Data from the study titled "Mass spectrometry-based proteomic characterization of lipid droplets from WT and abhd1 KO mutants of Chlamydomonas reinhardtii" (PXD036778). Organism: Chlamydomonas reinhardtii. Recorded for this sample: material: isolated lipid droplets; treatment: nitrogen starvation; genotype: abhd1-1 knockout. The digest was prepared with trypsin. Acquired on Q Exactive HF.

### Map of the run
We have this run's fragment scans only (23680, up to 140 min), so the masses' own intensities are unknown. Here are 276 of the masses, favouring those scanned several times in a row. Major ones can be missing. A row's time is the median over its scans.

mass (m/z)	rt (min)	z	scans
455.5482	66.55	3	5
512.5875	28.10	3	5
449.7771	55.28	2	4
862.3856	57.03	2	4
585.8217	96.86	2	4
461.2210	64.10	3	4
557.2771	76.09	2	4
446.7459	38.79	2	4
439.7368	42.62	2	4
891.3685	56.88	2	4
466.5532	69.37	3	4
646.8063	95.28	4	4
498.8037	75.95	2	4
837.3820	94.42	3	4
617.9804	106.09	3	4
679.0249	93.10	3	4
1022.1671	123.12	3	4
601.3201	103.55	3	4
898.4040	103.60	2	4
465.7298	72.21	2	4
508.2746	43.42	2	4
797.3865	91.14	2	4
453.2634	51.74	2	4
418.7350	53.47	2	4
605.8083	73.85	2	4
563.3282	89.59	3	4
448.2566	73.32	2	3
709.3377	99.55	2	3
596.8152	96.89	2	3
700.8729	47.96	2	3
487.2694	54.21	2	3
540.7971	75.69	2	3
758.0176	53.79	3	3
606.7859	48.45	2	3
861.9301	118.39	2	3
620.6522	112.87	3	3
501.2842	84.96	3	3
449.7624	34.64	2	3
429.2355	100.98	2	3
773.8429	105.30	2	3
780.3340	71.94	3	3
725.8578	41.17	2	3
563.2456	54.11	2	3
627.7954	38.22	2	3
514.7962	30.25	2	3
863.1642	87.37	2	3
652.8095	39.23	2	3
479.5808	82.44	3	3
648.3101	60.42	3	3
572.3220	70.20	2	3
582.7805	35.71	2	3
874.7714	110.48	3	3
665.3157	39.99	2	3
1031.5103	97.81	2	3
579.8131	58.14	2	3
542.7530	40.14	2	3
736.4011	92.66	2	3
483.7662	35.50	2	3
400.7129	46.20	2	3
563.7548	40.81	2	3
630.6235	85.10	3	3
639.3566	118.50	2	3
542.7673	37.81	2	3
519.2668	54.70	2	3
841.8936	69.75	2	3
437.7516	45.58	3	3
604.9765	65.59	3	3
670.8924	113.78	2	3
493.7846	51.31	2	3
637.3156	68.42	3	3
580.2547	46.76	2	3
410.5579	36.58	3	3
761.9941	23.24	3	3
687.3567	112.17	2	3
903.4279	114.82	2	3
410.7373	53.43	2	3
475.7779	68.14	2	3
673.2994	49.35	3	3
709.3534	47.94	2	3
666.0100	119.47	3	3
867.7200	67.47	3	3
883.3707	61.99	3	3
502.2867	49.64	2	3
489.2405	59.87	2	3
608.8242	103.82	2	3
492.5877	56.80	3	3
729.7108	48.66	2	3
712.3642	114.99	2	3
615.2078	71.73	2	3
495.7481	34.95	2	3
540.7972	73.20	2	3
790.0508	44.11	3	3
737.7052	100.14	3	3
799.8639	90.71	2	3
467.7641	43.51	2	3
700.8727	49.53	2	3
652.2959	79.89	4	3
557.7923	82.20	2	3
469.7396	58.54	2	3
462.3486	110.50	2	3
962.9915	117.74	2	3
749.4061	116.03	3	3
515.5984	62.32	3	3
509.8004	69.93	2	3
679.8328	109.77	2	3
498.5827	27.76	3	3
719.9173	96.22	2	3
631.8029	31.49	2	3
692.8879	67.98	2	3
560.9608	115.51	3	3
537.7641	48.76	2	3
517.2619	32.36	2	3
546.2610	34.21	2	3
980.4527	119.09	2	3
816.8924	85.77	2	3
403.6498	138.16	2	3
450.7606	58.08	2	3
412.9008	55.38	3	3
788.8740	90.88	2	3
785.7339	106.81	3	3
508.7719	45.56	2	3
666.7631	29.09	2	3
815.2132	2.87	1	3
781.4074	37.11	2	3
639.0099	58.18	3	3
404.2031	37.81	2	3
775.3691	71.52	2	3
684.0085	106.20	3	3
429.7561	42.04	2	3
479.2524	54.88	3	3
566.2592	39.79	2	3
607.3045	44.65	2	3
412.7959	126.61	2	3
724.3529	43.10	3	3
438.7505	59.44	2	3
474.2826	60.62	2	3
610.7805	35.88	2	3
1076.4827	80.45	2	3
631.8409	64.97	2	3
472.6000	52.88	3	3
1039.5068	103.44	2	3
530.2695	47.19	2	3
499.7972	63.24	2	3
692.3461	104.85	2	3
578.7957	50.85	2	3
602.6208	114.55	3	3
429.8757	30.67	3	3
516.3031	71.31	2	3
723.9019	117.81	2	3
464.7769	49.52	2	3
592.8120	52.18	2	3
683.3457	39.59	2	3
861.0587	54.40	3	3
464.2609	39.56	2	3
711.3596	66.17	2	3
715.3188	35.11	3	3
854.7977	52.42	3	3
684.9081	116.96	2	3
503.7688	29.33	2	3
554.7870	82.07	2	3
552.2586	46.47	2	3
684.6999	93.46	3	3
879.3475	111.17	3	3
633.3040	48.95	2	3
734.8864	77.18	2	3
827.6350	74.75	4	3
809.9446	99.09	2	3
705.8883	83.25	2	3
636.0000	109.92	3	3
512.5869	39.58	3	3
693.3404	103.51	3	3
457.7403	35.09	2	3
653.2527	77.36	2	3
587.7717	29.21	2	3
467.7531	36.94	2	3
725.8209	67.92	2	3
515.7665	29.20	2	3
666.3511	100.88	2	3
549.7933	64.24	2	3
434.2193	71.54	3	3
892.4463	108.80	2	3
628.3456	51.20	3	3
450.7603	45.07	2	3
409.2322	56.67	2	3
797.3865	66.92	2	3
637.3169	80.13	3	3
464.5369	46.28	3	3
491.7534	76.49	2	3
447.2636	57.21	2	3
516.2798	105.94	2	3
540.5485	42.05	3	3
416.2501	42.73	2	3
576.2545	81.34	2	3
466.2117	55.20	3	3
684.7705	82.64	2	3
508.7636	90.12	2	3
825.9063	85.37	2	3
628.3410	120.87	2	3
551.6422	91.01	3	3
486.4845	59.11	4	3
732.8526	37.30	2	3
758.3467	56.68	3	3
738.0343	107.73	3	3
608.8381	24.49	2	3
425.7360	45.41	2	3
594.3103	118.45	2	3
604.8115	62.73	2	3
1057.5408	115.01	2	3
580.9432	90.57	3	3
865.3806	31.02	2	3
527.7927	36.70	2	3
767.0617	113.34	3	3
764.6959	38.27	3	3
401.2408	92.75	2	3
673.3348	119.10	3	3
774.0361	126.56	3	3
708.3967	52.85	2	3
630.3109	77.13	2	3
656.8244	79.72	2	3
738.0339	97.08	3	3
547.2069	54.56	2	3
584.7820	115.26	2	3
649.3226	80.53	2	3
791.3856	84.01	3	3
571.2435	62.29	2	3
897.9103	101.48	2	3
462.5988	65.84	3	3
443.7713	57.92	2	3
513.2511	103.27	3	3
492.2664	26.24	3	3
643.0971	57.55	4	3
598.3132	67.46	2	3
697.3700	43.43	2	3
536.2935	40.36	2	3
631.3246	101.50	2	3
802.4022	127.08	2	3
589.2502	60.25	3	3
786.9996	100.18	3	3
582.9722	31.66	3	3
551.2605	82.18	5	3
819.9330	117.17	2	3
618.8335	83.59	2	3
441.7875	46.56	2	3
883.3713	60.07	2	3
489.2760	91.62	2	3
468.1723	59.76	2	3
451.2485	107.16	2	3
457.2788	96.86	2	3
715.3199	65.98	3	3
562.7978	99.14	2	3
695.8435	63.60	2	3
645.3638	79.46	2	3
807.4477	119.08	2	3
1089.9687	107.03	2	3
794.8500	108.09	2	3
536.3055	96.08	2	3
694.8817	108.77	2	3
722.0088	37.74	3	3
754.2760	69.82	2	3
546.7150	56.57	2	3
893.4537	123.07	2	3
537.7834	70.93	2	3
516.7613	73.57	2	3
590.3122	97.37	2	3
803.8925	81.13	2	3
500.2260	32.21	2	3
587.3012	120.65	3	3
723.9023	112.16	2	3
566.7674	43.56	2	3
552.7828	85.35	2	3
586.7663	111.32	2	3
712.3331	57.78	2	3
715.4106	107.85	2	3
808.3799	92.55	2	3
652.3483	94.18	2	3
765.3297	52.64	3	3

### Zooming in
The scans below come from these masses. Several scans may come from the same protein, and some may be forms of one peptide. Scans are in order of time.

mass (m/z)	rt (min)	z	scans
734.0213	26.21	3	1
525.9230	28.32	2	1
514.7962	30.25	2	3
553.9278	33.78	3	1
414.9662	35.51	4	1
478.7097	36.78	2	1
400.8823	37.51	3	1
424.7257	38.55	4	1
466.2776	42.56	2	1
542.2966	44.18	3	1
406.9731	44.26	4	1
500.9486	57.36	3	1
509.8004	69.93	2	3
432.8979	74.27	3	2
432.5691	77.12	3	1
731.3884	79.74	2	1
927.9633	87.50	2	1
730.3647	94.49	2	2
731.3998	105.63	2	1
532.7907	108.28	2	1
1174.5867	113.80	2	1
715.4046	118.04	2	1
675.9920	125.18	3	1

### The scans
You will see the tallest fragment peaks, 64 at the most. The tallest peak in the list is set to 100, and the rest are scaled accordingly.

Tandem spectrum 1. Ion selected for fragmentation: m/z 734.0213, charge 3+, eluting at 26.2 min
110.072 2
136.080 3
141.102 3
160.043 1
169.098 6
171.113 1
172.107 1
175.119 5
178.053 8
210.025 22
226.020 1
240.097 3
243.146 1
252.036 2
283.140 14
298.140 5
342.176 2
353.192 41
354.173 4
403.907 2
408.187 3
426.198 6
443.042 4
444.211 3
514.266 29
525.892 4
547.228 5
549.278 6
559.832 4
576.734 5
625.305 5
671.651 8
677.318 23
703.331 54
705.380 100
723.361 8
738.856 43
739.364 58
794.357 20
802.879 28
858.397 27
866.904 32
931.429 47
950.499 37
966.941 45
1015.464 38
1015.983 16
Match: VAPAEQQAGGSGAGAGADPNYRR - fairly high, 90%
Interpreted peaks: y1+ (175.119) | y5+ (705.380) | y5++ (353.192) | y15++ (703.331) | y16++ (738.856) | y17++ (802.879) | y18++ (866.904) | y19++ (931.429) | y20++ (966.941) | y21++ (1015.464) | y21+++ (677.318) | b2+ (171.113) | y17-NH3++ (794.357) | y18-NH3++ (858.397) | int AP-CO (141.102) | int AP (169.098) | int PAE (298.140) | int PAEQ (426.198) | y16++ 13C (739.364)

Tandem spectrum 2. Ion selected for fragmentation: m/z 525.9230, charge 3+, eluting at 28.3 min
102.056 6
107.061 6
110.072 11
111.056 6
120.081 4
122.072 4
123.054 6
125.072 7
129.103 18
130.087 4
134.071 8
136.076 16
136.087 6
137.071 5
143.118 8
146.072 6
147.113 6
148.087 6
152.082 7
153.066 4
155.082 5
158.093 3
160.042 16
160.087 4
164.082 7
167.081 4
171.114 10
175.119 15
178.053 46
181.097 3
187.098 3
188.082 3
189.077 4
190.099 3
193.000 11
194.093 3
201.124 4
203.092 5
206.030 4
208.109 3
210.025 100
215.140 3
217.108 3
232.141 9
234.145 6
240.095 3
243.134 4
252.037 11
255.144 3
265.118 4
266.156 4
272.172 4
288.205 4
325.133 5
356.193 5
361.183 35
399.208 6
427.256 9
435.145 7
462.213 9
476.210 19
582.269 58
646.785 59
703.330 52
Match: VALEAC(cam)TQARN(deam)EGR - high, 98%
Interpreted peaks: y1+ (175.119) | y2+ (232.141) | y3+ (361.183) | y3++ (181.097) | y4+ (476.210) | y10++ (582.269) | y11++ (646.785) | y12++ (703.330) | b2+ (171.114) | y1-NH3+ (158.093) | a2+ (143.118) | imm. E (102.056)

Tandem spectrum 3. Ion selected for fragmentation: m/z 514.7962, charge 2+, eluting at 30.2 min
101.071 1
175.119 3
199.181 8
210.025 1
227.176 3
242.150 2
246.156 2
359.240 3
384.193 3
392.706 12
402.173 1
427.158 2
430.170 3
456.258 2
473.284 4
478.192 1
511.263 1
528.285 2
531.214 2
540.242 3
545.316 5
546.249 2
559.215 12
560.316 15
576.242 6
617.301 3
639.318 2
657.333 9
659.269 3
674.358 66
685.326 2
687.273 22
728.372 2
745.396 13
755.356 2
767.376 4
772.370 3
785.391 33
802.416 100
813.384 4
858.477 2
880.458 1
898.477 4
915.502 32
Match: ILQNSNLAR - high, 99%
Interpreted peaks: y1+ (175.119) | y2+ (246.156) | y3+ (359.240) | y4+ (473.284) | y5+ (560.316) | y6+ (674.358) | y7+ (802.416) | y8+ (915.502) | b2+ (227.176) | y4-NH3+ (456.258) | y6-NH3+ (657.333) | y7-NH3+ (785.391) | y7-H2O++ (392.706) | y8-NH3+ (898.477) | a2+ (199.181) | int LQ (242.150) | imm. Q (101.071)

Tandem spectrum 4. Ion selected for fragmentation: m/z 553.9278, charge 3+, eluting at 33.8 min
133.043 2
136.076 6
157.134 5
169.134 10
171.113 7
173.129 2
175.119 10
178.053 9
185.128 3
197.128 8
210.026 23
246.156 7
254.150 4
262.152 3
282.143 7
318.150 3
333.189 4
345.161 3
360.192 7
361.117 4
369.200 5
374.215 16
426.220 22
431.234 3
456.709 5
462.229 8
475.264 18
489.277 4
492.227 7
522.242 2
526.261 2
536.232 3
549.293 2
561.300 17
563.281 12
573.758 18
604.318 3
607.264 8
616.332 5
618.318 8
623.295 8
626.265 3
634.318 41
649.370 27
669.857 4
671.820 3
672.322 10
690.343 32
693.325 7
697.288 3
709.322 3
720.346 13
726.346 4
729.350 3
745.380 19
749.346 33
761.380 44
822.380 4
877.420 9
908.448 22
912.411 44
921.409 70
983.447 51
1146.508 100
Match: LGM(ox)PVYAYDAHGHGR - high, 99%
Interpreted peaks: y1+ (175.119) | y3+ (369.200) | y4+ (426.220) | y5+ (563.281) | y5++ (282.143) | y6+ (634.318) | y7+ (749.346) | y8+ (912.411) | y8++ (456.709) | y9+ (983.447) | y9++ (492.227) | y10+ (1146.508) | y10++ (573.758) | y11++ (623.295) | y12++ (671.820) | b2+ (171.113) | b3+ (318.150) | b3-CH4SO+ (254.150) | int PV-CO (169.134) | int PV (197.128) | int PVY (360.192) | int PVYAYD (709.322) | imm. Y (136.076)

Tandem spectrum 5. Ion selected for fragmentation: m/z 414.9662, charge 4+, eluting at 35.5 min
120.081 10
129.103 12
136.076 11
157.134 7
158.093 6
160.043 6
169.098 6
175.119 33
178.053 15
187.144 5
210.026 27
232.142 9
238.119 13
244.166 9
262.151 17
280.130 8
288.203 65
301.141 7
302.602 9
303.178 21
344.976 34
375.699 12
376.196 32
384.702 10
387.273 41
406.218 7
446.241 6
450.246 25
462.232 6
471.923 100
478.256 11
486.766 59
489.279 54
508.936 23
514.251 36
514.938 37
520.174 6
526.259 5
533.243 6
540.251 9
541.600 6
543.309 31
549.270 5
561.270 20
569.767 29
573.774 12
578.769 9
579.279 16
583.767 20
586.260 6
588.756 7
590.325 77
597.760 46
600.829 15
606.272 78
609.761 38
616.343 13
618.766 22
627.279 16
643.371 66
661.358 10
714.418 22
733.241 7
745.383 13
Match: NEGRDLAREGGDVIR - high, 99%
Interpreted peaks: y1+ (175.119) | y2+ (288.203) | y3+ (387.273) | y6+ (616.343) | y7+ (745.383) | y9++ (486.766) | y10++ (543.309) | y13+++ (471.923) | y14+++ (514.938) | y1-NH3+ (158.093) | y9-NH3++ (478.256) | b11-NH3++ (569.767) | b12-NH3++ (627.279)

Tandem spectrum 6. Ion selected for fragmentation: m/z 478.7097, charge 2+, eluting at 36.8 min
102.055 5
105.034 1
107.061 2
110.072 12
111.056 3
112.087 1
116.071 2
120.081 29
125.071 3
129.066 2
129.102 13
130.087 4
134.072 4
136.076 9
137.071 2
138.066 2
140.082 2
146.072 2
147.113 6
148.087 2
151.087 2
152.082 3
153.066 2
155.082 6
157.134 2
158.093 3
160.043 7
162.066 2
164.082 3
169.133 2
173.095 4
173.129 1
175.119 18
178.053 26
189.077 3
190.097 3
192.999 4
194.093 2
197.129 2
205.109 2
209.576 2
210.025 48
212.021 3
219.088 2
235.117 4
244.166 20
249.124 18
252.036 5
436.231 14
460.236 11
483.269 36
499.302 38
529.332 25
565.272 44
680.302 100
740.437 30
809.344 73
Match: FEDENFR - high, 99%
Interpreted peaks: y1+ (175.119) | y3+ (436.231) | y4+ (565.272) | y5+ (680.302) | y6+ (809.344) | y1-NH3+ (158.093) | a2+ (249.124) | imm. E (102.055) | imm. R-NH3 (112.087) | imm. F (120.081)

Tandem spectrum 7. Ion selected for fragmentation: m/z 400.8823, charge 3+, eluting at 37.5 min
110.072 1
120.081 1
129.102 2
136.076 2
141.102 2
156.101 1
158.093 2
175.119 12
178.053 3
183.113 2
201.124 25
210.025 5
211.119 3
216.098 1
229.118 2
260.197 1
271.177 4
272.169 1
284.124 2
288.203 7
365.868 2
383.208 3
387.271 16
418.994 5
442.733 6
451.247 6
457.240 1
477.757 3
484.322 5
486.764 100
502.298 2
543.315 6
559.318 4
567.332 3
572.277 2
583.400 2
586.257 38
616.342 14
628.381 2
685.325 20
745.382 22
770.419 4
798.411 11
Relative to scan 5, this peptide measures about 456.21 Da lighter. Shared peaks include that scan's y1+, y2+, y3+, y6+, y7+ and y9++.
Match: DLAREGGDVIR - high, 99%
Interpreted peaks: y1+ (175.119) | y2+ (288.203) | y3+ (387.271) | y4+ (502.298) | y5+ (559.318) | y6+ (616.342) | y7+ (745.382) | y8++ (451.247) | y9++ (486.764) | b2+ (229.118) | y1-NH3+ (158.093) | y2-NH3+ (271.177) | y8-NH3++ (442.733) | y9-H2O++ (477.757) | a2+ (201.124)

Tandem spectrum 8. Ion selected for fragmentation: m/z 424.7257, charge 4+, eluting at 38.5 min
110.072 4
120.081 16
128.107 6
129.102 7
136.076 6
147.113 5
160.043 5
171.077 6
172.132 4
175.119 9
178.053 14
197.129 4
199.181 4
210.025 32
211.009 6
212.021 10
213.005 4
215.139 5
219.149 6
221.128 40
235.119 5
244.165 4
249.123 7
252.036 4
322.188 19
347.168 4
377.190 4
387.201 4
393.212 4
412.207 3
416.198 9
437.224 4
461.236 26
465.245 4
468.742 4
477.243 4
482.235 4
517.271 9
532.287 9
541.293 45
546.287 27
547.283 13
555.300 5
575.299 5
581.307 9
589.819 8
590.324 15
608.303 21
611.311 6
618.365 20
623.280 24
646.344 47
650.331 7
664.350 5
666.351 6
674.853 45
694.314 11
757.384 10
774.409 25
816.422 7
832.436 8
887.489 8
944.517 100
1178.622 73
Match: TFVGP(ox)PHGIQVERDK - medium, 70%; or TFVGPP(ox)HGIQVERDK - very low, 5%
The peaks do not settle the modification site.
Interpreted peaks under the best match: y1+ (147.113) | y4+ (547.283) | y5+ (646.344) | y6+ (774.409) | y7+ (887.489) | y8+ (944.517) | y9++ (541.293) | y10+ (1178.622) | y10++ (589.819) | y12++ (674.853) | y14+++ (532.287) | b2+ (249.123) | b11++ (575.299) | b14+++ (517.271) | y1-H2O+ (129.102) | y6-NH3+ (757.384) | y10-NH3++ (581.307) | y12-NH3++ (666.351) | b4-H2O+ (387.201) | a2+ (221.128) | int GP(ox) (171.077) | int PH (235.119) | imm. H (110.072) | imm. F (120.081)

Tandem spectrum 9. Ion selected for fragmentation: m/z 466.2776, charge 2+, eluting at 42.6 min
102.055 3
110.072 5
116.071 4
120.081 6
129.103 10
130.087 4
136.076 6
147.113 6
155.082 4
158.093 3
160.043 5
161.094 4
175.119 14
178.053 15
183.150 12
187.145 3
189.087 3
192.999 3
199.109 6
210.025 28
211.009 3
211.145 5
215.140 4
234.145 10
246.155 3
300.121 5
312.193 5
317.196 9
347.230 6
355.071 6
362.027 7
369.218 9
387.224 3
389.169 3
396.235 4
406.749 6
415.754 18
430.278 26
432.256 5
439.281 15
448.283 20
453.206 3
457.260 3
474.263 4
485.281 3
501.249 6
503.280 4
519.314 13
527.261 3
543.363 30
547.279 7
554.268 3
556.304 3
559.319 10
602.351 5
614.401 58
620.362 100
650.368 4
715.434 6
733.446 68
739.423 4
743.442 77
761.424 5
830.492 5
Match: TPIAAFRR - fairly high, 95%
Interpreted peaks: y1+ (175.119) | y5+ (620.362) | y6+ (733.446) | y7+ (830.492) | y7++ (415.754) | b2+ (199.109) | b3+ (312.193) | y1-NH3+ (158.093) | b7-H2O+ (739.423) | imm. F (120.081)
Likely co-fragmented peptide: STEALLAAR [z=2] - b2+ (189.087) | y2+ (246.155) | y3+ (317.196) | b4+ (389.169) | y4+ (430.278) | y5+ (543.363) | y6+ (614.401) | y7+ (743.442)

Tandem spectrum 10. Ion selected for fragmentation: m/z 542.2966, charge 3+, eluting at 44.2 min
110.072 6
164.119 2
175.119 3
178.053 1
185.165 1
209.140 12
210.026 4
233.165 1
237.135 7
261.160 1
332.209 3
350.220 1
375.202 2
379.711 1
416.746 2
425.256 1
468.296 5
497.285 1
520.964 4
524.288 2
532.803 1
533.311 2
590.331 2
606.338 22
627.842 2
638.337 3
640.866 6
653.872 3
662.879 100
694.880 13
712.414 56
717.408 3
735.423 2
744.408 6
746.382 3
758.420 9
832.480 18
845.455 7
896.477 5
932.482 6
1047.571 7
Match: HVIFNTPQRPLM(ox)R - fairly high, 90%
Interpreted peaks: y1+ (175.119) | y10++ (638.337) | y11++ (694.880) | y12++ (744.408) | b2+ (237.135) | b3+ (350.220) | b4+ (497.285) | y4-CH4SO+ (468.296) | y7-NH3+ (896.477) | y10-CH4SO++ (606.338) | y11-CH4SO++ (662.879) | y12-CH4SO++ (712.414) | b3-H2O+ (332.209) | a2+ (209.140) | prec-CH4SO+++ (520.964) | imm. H (110.072)

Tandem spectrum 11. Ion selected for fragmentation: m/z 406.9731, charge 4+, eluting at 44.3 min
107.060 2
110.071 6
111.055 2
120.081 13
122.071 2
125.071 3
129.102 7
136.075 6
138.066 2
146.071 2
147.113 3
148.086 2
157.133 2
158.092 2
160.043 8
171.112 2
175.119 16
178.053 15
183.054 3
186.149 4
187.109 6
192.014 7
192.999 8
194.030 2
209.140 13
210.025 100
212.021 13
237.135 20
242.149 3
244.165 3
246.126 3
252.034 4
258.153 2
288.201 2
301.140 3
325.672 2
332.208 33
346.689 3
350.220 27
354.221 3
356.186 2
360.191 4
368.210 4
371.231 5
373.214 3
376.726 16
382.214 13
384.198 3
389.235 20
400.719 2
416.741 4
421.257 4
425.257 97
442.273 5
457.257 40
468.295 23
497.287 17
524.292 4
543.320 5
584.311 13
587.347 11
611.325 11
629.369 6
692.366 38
Same neutral mass as scan 10, in a different charge state and at about the same time. Recurring here: that scan's b2+, b3+, b4+ and y1+.
Match: HVIFNTPQRPLM(ox)R - high, 98%
Interpreted peaks: y1+ (175.119) | y7++ (457.257) | b2+ (237.135) | b3+ (350.220) | b4+ (497.287) | b5+ (611.325) | y1-NH3+ (158.092) | y4-CH4SO+ (468.295) | y7-CH4SO++ (425.257) | b3-H2O+ (332.208) | a2+ (209.140) | imm. H (110.071) | imm. F (120.081)

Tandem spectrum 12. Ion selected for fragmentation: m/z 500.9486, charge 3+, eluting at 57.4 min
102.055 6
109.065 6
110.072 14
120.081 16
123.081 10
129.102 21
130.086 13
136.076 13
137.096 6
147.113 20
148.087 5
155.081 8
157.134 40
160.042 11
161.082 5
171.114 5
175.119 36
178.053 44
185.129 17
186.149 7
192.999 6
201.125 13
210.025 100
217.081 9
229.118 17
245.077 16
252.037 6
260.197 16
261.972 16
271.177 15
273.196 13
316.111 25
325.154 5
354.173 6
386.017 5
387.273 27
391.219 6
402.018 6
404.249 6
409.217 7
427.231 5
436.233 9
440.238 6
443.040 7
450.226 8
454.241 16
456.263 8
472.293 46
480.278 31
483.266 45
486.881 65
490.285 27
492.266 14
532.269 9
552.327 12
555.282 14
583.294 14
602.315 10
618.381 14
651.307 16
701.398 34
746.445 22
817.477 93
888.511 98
Match: ALLDEAAAQKTELK - high, 99%
Interpreted peaks: y1+ (147.113) | y2+ (260.197) | y4+ (490.285) | y5+ (618.381) | y6+ (746.445) | y7+ (817.477) | y8+ (888.511) | y9++ (480.278) | y11++ (602.315) | b2+ (185.129) | y1-H2O+ (129.102) | y1-NH3+ (130.086) | a2+ (157.134) | int DEA (316.111) | imm. E (102.055)

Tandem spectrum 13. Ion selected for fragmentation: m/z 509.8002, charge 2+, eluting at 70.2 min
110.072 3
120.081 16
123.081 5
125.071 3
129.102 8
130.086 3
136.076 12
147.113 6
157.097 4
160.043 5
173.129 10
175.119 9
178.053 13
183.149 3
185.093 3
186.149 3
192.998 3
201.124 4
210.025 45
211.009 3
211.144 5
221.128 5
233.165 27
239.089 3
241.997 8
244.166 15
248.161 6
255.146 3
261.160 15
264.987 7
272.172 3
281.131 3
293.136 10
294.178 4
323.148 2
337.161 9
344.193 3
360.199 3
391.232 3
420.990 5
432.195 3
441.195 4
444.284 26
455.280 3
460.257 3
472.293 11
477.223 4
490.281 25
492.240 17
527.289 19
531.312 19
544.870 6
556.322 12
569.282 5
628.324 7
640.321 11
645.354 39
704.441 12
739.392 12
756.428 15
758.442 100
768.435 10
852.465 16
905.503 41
Match: LFLNSPVTK - high, 99%
Interpreted peaks: y1+ (147.113) | y2+ (248.161) | y4+ (444.284) | y5+ (531.312) | y6+ (645.354) | y7+ (758.442) | y8+ (905.503) | b2+ (261.160) | y1-H2O+ (129.102) | y1-NH3+ (130.086) | y6-NH3+ (628.324) | a2+ (233.165) | int SP-CO (157.097) | int VT-CO (173.129) | int SP (185.093) | int VT (201.124) | imm. F (120.081)

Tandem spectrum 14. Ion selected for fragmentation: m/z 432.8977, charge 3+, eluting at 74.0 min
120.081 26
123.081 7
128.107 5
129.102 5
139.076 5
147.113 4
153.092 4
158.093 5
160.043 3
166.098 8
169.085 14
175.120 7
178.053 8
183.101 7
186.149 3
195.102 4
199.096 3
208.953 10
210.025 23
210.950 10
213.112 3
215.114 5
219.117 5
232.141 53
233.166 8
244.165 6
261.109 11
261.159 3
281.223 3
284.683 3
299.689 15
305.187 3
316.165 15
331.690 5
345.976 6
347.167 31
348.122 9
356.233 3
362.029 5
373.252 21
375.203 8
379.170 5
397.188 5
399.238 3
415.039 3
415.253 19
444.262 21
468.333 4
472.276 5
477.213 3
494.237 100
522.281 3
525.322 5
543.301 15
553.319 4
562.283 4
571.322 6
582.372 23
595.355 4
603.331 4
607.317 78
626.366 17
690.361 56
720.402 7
Match: M(ox)VKPAFIFDGR - high, 99%
Interpreted peaks: y1+ (175.120) | y2+ (232.141) | y3+ (347.167) | y4+ (494.237) | y5+ (607.317) | b3+ (375.203) | b5+ (543.301) | b6+ (690.361) | y1-NH3+ (158.093) | y2-NH3+ (215.114) | y4-NH3+ (477.213) | b6-CH4SO+ (626.366) | a2+ (219.117) | int FI-CO (233.166) | int FI (261.159) | int PAF (316.165) | int KPAF (444.262) | imm. F (120.081)

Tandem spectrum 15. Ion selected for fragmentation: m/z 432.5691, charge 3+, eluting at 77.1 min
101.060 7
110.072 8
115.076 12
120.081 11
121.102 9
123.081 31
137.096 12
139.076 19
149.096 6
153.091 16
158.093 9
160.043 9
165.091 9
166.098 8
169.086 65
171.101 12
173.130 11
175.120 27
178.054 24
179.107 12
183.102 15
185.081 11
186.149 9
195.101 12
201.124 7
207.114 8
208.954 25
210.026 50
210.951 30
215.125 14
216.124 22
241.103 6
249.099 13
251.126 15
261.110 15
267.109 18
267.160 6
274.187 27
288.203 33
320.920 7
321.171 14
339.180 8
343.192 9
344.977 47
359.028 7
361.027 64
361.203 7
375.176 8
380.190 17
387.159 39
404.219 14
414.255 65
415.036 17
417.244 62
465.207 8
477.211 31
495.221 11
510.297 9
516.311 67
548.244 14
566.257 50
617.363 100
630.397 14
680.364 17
Match: EHLDALTVELR - high, 99%
Interpreted peaks: y1+ (175.120) | y2+ (288.203) | y3+ (417.244) | y4+ (516.311) | y5+ (617.363) | b2+ (267.109) | b3+ (380.190) | b4+ (495.221) | b5+ (566.257) | y1-NH3+ (158.093) | b2-H2O+ (249.099) | b4-H2O+ (477.211) | b5-H2O+ (548.244) | imm. H (110.072)

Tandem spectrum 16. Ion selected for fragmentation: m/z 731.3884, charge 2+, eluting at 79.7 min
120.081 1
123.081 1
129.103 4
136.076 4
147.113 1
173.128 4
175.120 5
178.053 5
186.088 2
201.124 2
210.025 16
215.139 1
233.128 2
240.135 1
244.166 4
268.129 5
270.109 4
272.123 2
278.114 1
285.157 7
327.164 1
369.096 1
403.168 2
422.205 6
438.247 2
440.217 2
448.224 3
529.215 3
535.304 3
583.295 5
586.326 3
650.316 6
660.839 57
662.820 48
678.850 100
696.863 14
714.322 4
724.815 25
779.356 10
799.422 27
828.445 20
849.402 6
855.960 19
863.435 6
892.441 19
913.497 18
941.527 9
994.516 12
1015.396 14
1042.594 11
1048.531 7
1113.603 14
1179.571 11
Match: QGVATLLETTGM(ox)PK - fairly high, 90%
Interpreted peaks: y1+ (147.113) | y2+ (244.166) | y4+ (448.224) | y6+ (650.316) | y7+ (779.356) | y8+ (892.441) | b2+ (186.088) | b3+ (285.157) | b9+ (913.497) | y1-H2O+ (129.103) | y8-CH4SO+ (828.445) | y9-CH4SO+ (941.527) | b3-NH3+ (268.129) | b5-NH3+ (440.217)

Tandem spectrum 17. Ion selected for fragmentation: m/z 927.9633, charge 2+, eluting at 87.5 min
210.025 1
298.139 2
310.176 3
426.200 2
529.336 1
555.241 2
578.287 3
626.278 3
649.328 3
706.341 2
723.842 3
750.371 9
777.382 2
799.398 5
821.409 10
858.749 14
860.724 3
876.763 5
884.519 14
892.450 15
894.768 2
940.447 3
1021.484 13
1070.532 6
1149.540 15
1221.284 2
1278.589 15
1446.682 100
Match: (pyro)-QVVVPAEQEAATAASTSGR - high, 99%
Interpreted peaks: y6+ (578.287) | y7+ (649.328) | y8+ (750.371) | y9+ (821.409) | y10+ (892.450) | y11+ (1021.484) | y12+ (1149.540) | y13+ (1278.589) | y15+ (1446.682) | y15++ (723.842) | b3+ (310.176) | int PAE (298.139) | int PAEQ (426.200) | int PAEQE (555.241) | int PAEQEA (626.278)

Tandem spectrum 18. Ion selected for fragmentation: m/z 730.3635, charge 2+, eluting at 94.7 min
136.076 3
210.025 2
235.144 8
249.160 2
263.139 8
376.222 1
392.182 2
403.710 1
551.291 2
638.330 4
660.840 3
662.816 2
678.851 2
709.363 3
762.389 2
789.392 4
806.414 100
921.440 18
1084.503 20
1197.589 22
Match: YVLYDPASTQFR - high, 99%
Interpreted peaks: y4+ (551.291) | y5+ (638.330) | y6+ (709.363) | y7+ (806.414) | y7++ (403.710) | y8+ (921.440) | y9+ (1084.503) | y10+ (1197.589) | b2+ (263.139) | b3+ (376.222) | y7-NH3+ (789.392) | a2+ (235.144) | int LYD (392.182) | imm. Y (136.076)

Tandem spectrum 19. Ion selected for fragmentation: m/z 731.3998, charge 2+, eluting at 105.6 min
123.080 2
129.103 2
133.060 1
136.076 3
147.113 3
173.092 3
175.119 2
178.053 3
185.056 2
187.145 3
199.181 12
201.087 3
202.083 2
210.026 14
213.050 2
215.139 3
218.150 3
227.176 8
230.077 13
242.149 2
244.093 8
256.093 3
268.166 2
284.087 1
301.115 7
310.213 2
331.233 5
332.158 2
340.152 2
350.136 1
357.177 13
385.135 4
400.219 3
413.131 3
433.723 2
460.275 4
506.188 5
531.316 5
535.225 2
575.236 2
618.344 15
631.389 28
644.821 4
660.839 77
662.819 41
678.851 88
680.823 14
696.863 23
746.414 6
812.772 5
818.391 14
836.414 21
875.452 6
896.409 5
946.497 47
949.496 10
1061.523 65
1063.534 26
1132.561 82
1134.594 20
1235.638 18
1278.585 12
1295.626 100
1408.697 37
Match: ILTANLW(diox)SAELAK - fairly high, 90%
Interpreted peaks: y1+ (147.113) | y2+ (218.150) | y3+ (331.233) | y4+ (460.275) | y5+ (531.316) | y6+ (618.344) | y7+ (836.414) | y8+ (949.496) | y9+ (1063.534) | y11+ (1235.638) | b2+ (227.176) | y1-H2O+ (129.103) | b3-H2O+ (310.213) | a2+ (199.181)

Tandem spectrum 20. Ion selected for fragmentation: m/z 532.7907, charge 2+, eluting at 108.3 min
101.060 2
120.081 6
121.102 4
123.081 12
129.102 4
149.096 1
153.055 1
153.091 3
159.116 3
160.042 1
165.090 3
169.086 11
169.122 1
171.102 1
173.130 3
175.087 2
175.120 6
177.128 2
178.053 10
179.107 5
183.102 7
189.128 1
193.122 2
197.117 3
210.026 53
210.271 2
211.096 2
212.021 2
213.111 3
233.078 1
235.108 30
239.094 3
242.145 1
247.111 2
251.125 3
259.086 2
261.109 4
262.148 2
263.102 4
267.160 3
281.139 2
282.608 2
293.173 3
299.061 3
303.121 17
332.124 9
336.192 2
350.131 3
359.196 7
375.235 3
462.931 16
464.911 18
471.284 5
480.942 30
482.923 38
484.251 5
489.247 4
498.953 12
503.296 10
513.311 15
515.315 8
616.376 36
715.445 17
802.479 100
Match: DFSVLQSLR - high, 99%
Interpreted peaks: y1+ (175.120) | y3+ (375.235) | y4+ (503.296) | y5+ (616.376) | y6+ (715.445) | y7+ (802.479) | b2+ (263.102) | b3+ (350.131) | b3-H2O+ (332.124) | a2+ (235.108) | imm. F (120.081)

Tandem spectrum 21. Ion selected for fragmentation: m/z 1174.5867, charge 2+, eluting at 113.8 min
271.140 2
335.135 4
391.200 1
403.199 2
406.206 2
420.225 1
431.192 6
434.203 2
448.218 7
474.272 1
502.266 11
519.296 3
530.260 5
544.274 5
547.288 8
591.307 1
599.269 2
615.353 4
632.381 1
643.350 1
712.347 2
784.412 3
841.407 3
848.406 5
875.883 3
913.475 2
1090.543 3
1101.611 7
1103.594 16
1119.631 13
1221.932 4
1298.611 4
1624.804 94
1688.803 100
Match: VGNYLIPVESGEIEGAETVM(ox)PK - fairly high, 90%
Interpreted peaks: y3+ (391.200) | y10+ (1090.543) | y16+ (1688.803) | b3+ (271.140) | b4+ (434.203) | b5+ (547.288) | y16-CH4SO+ (1624.804) | b5-NH3+ (530.260) | b6-NH3+ (643.350) | a4+ (406.206) | int GNY (335.135) | int GNYL (448.218) | int PVESGE (599.269)

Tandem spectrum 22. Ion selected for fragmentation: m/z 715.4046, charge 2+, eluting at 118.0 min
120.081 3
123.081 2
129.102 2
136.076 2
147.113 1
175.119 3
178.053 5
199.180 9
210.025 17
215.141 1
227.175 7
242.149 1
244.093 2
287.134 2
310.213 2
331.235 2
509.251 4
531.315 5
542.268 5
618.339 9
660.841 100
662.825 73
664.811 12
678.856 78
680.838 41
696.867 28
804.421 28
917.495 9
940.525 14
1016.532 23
Relative to scan 19, this peptide measures about 31.99 Da lighter. Shared peaks include that scan's b2+, y1+, y3+, y5+ and y6+. Shifted by that mass: scan 19's y7+ to 804.421, y8+ to 917.495.
Match: ILTANLWSAELAK - fairly high, 90%
Interpreted peaks: y1+ (147.113) | y3+ (331.235) | y5+ (531.315) | y6+ (618.339) | y7+ (804.421) | y8+ (917.495) | b2+ (227.175) | y1-H2O+ (129.102) | b3-H2O+ (310.213) | a2+ (199.180)

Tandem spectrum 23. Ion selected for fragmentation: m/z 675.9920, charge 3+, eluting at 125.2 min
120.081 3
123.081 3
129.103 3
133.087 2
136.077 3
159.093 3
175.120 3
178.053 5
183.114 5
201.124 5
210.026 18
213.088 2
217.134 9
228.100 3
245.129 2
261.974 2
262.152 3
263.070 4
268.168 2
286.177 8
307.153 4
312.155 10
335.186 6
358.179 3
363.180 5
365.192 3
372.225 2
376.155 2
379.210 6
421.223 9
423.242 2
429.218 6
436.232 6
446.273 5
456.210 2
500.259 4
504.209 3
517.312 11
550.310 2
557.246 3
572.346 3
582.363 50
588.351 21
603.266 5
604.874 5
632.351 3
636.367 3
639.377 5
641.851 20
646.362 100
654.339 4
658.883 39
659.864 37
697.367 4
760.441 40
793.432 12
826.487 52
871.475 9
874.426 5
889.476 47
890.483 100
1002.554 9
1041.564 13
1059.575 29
Match: VTEWSSALDM(ox)PFPLM(ox)AAK - fairly high, 90%
Interpreted peaks: y6+ (646.362) | y7+ (793.432) | y8+ (890.483) | b2+ (201.124) | b8+ (874.426) | y1-H2O+ (129.103) | y4-CH4SO+ (372.225) | y6-CH4SO+ (582.363) | y8-CH4SO+ (826.487) | b2-H2O+ (183.114) | b3-H2O+ (312.155) | int PLM(ox) (358.179) | int LDM(ox) (376.155) | int PLM(ox)A (429.218) | int TEWS (504.209) | imm. F (120.081) | imm. W (159.093)

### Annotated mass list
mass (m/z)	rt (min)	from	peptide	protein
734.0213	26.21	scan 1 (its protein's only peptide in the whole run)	VAPAEQQAGGSGAGAGADPNYRR	Isocitrate lyase (A0A2K3DVM0) (rests on one peptide)
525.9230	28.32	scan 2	VALEAC(cam)TQARN(deam)EGR	rbcL
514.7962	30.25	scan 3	ILQNSNLAR	LAO1
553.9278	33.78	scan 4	LGM(ox)PVYAYDAHGHGR	Serine aminopeptidase S33 domain-containing protein (A0A2K3CQ50)
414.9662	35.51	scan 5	NEGRDLAREGGDVIR	rbcL
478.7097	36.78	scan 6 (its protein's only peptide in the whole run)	FEDENFR	Peptidyl-prolyl cis-trans isomerase (A8HUU9) (rests on one peptide)
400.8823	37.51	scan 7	DLAREGGDVIR	rbcL
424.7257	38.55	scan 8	TFVGP(ox)PHGIQVERDK (uncertain)	rbcL, if the peptide is right
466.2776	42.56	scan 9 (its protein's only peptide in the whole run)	TPIAAFRR	Uncharacterized protein (A0A2K3CNT2) (rests on one peptide)
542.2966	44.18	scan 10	HVIFNTPQRPLM(ox)R	LAO1
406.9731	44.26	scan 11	HVIFNTPQRPLM(ox)R	LAO1
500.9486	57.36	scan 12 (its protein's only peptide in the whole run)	ALLDEAAAQKTELK	Peptidase M24 domain-containing protein (A8JAW4) (rests on one peptide)
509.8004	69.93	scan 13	LFLNSPVTK	LAO1
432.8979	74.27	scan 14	M(ox)VKPAFIFDGR	UDP-glucose 6-dehydrogenase (A8J914)
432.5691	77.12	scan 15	EHLDALTVELR	GOLD domain-containing protein (A0A2K3DIN7)
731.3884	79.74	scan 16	QGVATLLETTGM(ox)PK	Uncharacterized protein (A8ICT4)
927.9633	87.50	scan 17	(pyro)-QVVVPAEQEAATAASTSGR	Serine aminopeptidase S33 domain-containing protein (A0A2K3CQ50)
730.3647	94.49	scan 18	YVLYDPASTQFR	LAO1
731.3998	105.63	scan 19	ILTANLW(diox)SAELAK	UDP-glucose 6-dehydrogenase (A8J914)
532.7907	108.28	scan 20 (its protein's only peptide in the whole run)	DFSVLQSLR	CRAL-TRIO domain-containing protein (A0A2K3DL03) (rests on one peptide)
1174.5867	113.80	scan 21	VGNYLIPVESGEIEGAETVM(ox)PK	LAO1
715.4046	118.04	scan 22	ILTANLWSAELAK	UDP-glucose 6-dehydrogenase (A8J914)
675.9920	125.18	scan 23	VTEWSSALDM(ox)PFPLM(ox)AAK	LAO1

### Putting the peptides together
- Scans 2, 5 and 7: 3 peptides of Ribulose bisphosphate carboxylase large chain (rbcL, P00877). These scans cover residues 422-446 of its 475 residues. Scan 8 may belong here too.
- Scans 3, 10, 11, 13, 18, 21 and 23: 6 peptides of L-amino acid oxidase catalytic subunit M[alpha] (LAO1, O04923). These scans cover residues 29-50, 134-145, 175-183 and 214-253 of its 560 residues.
- Scans 4 and 17: 2 peptides of Serine aminopeptidase S33 domain-containing protein (CHLRE_17g718600v5, A0A2K3CQ50). These scans cover residues 81-95 and 128-146 of its 352 residues.
- Scans 14, 19 and 22: 2 peptides of UDP-glucose 6-dehydrogenase (CHLRE_06g278185v5, A8J914). These scans cover residues 205-217 and 437-447 of its 478 residues.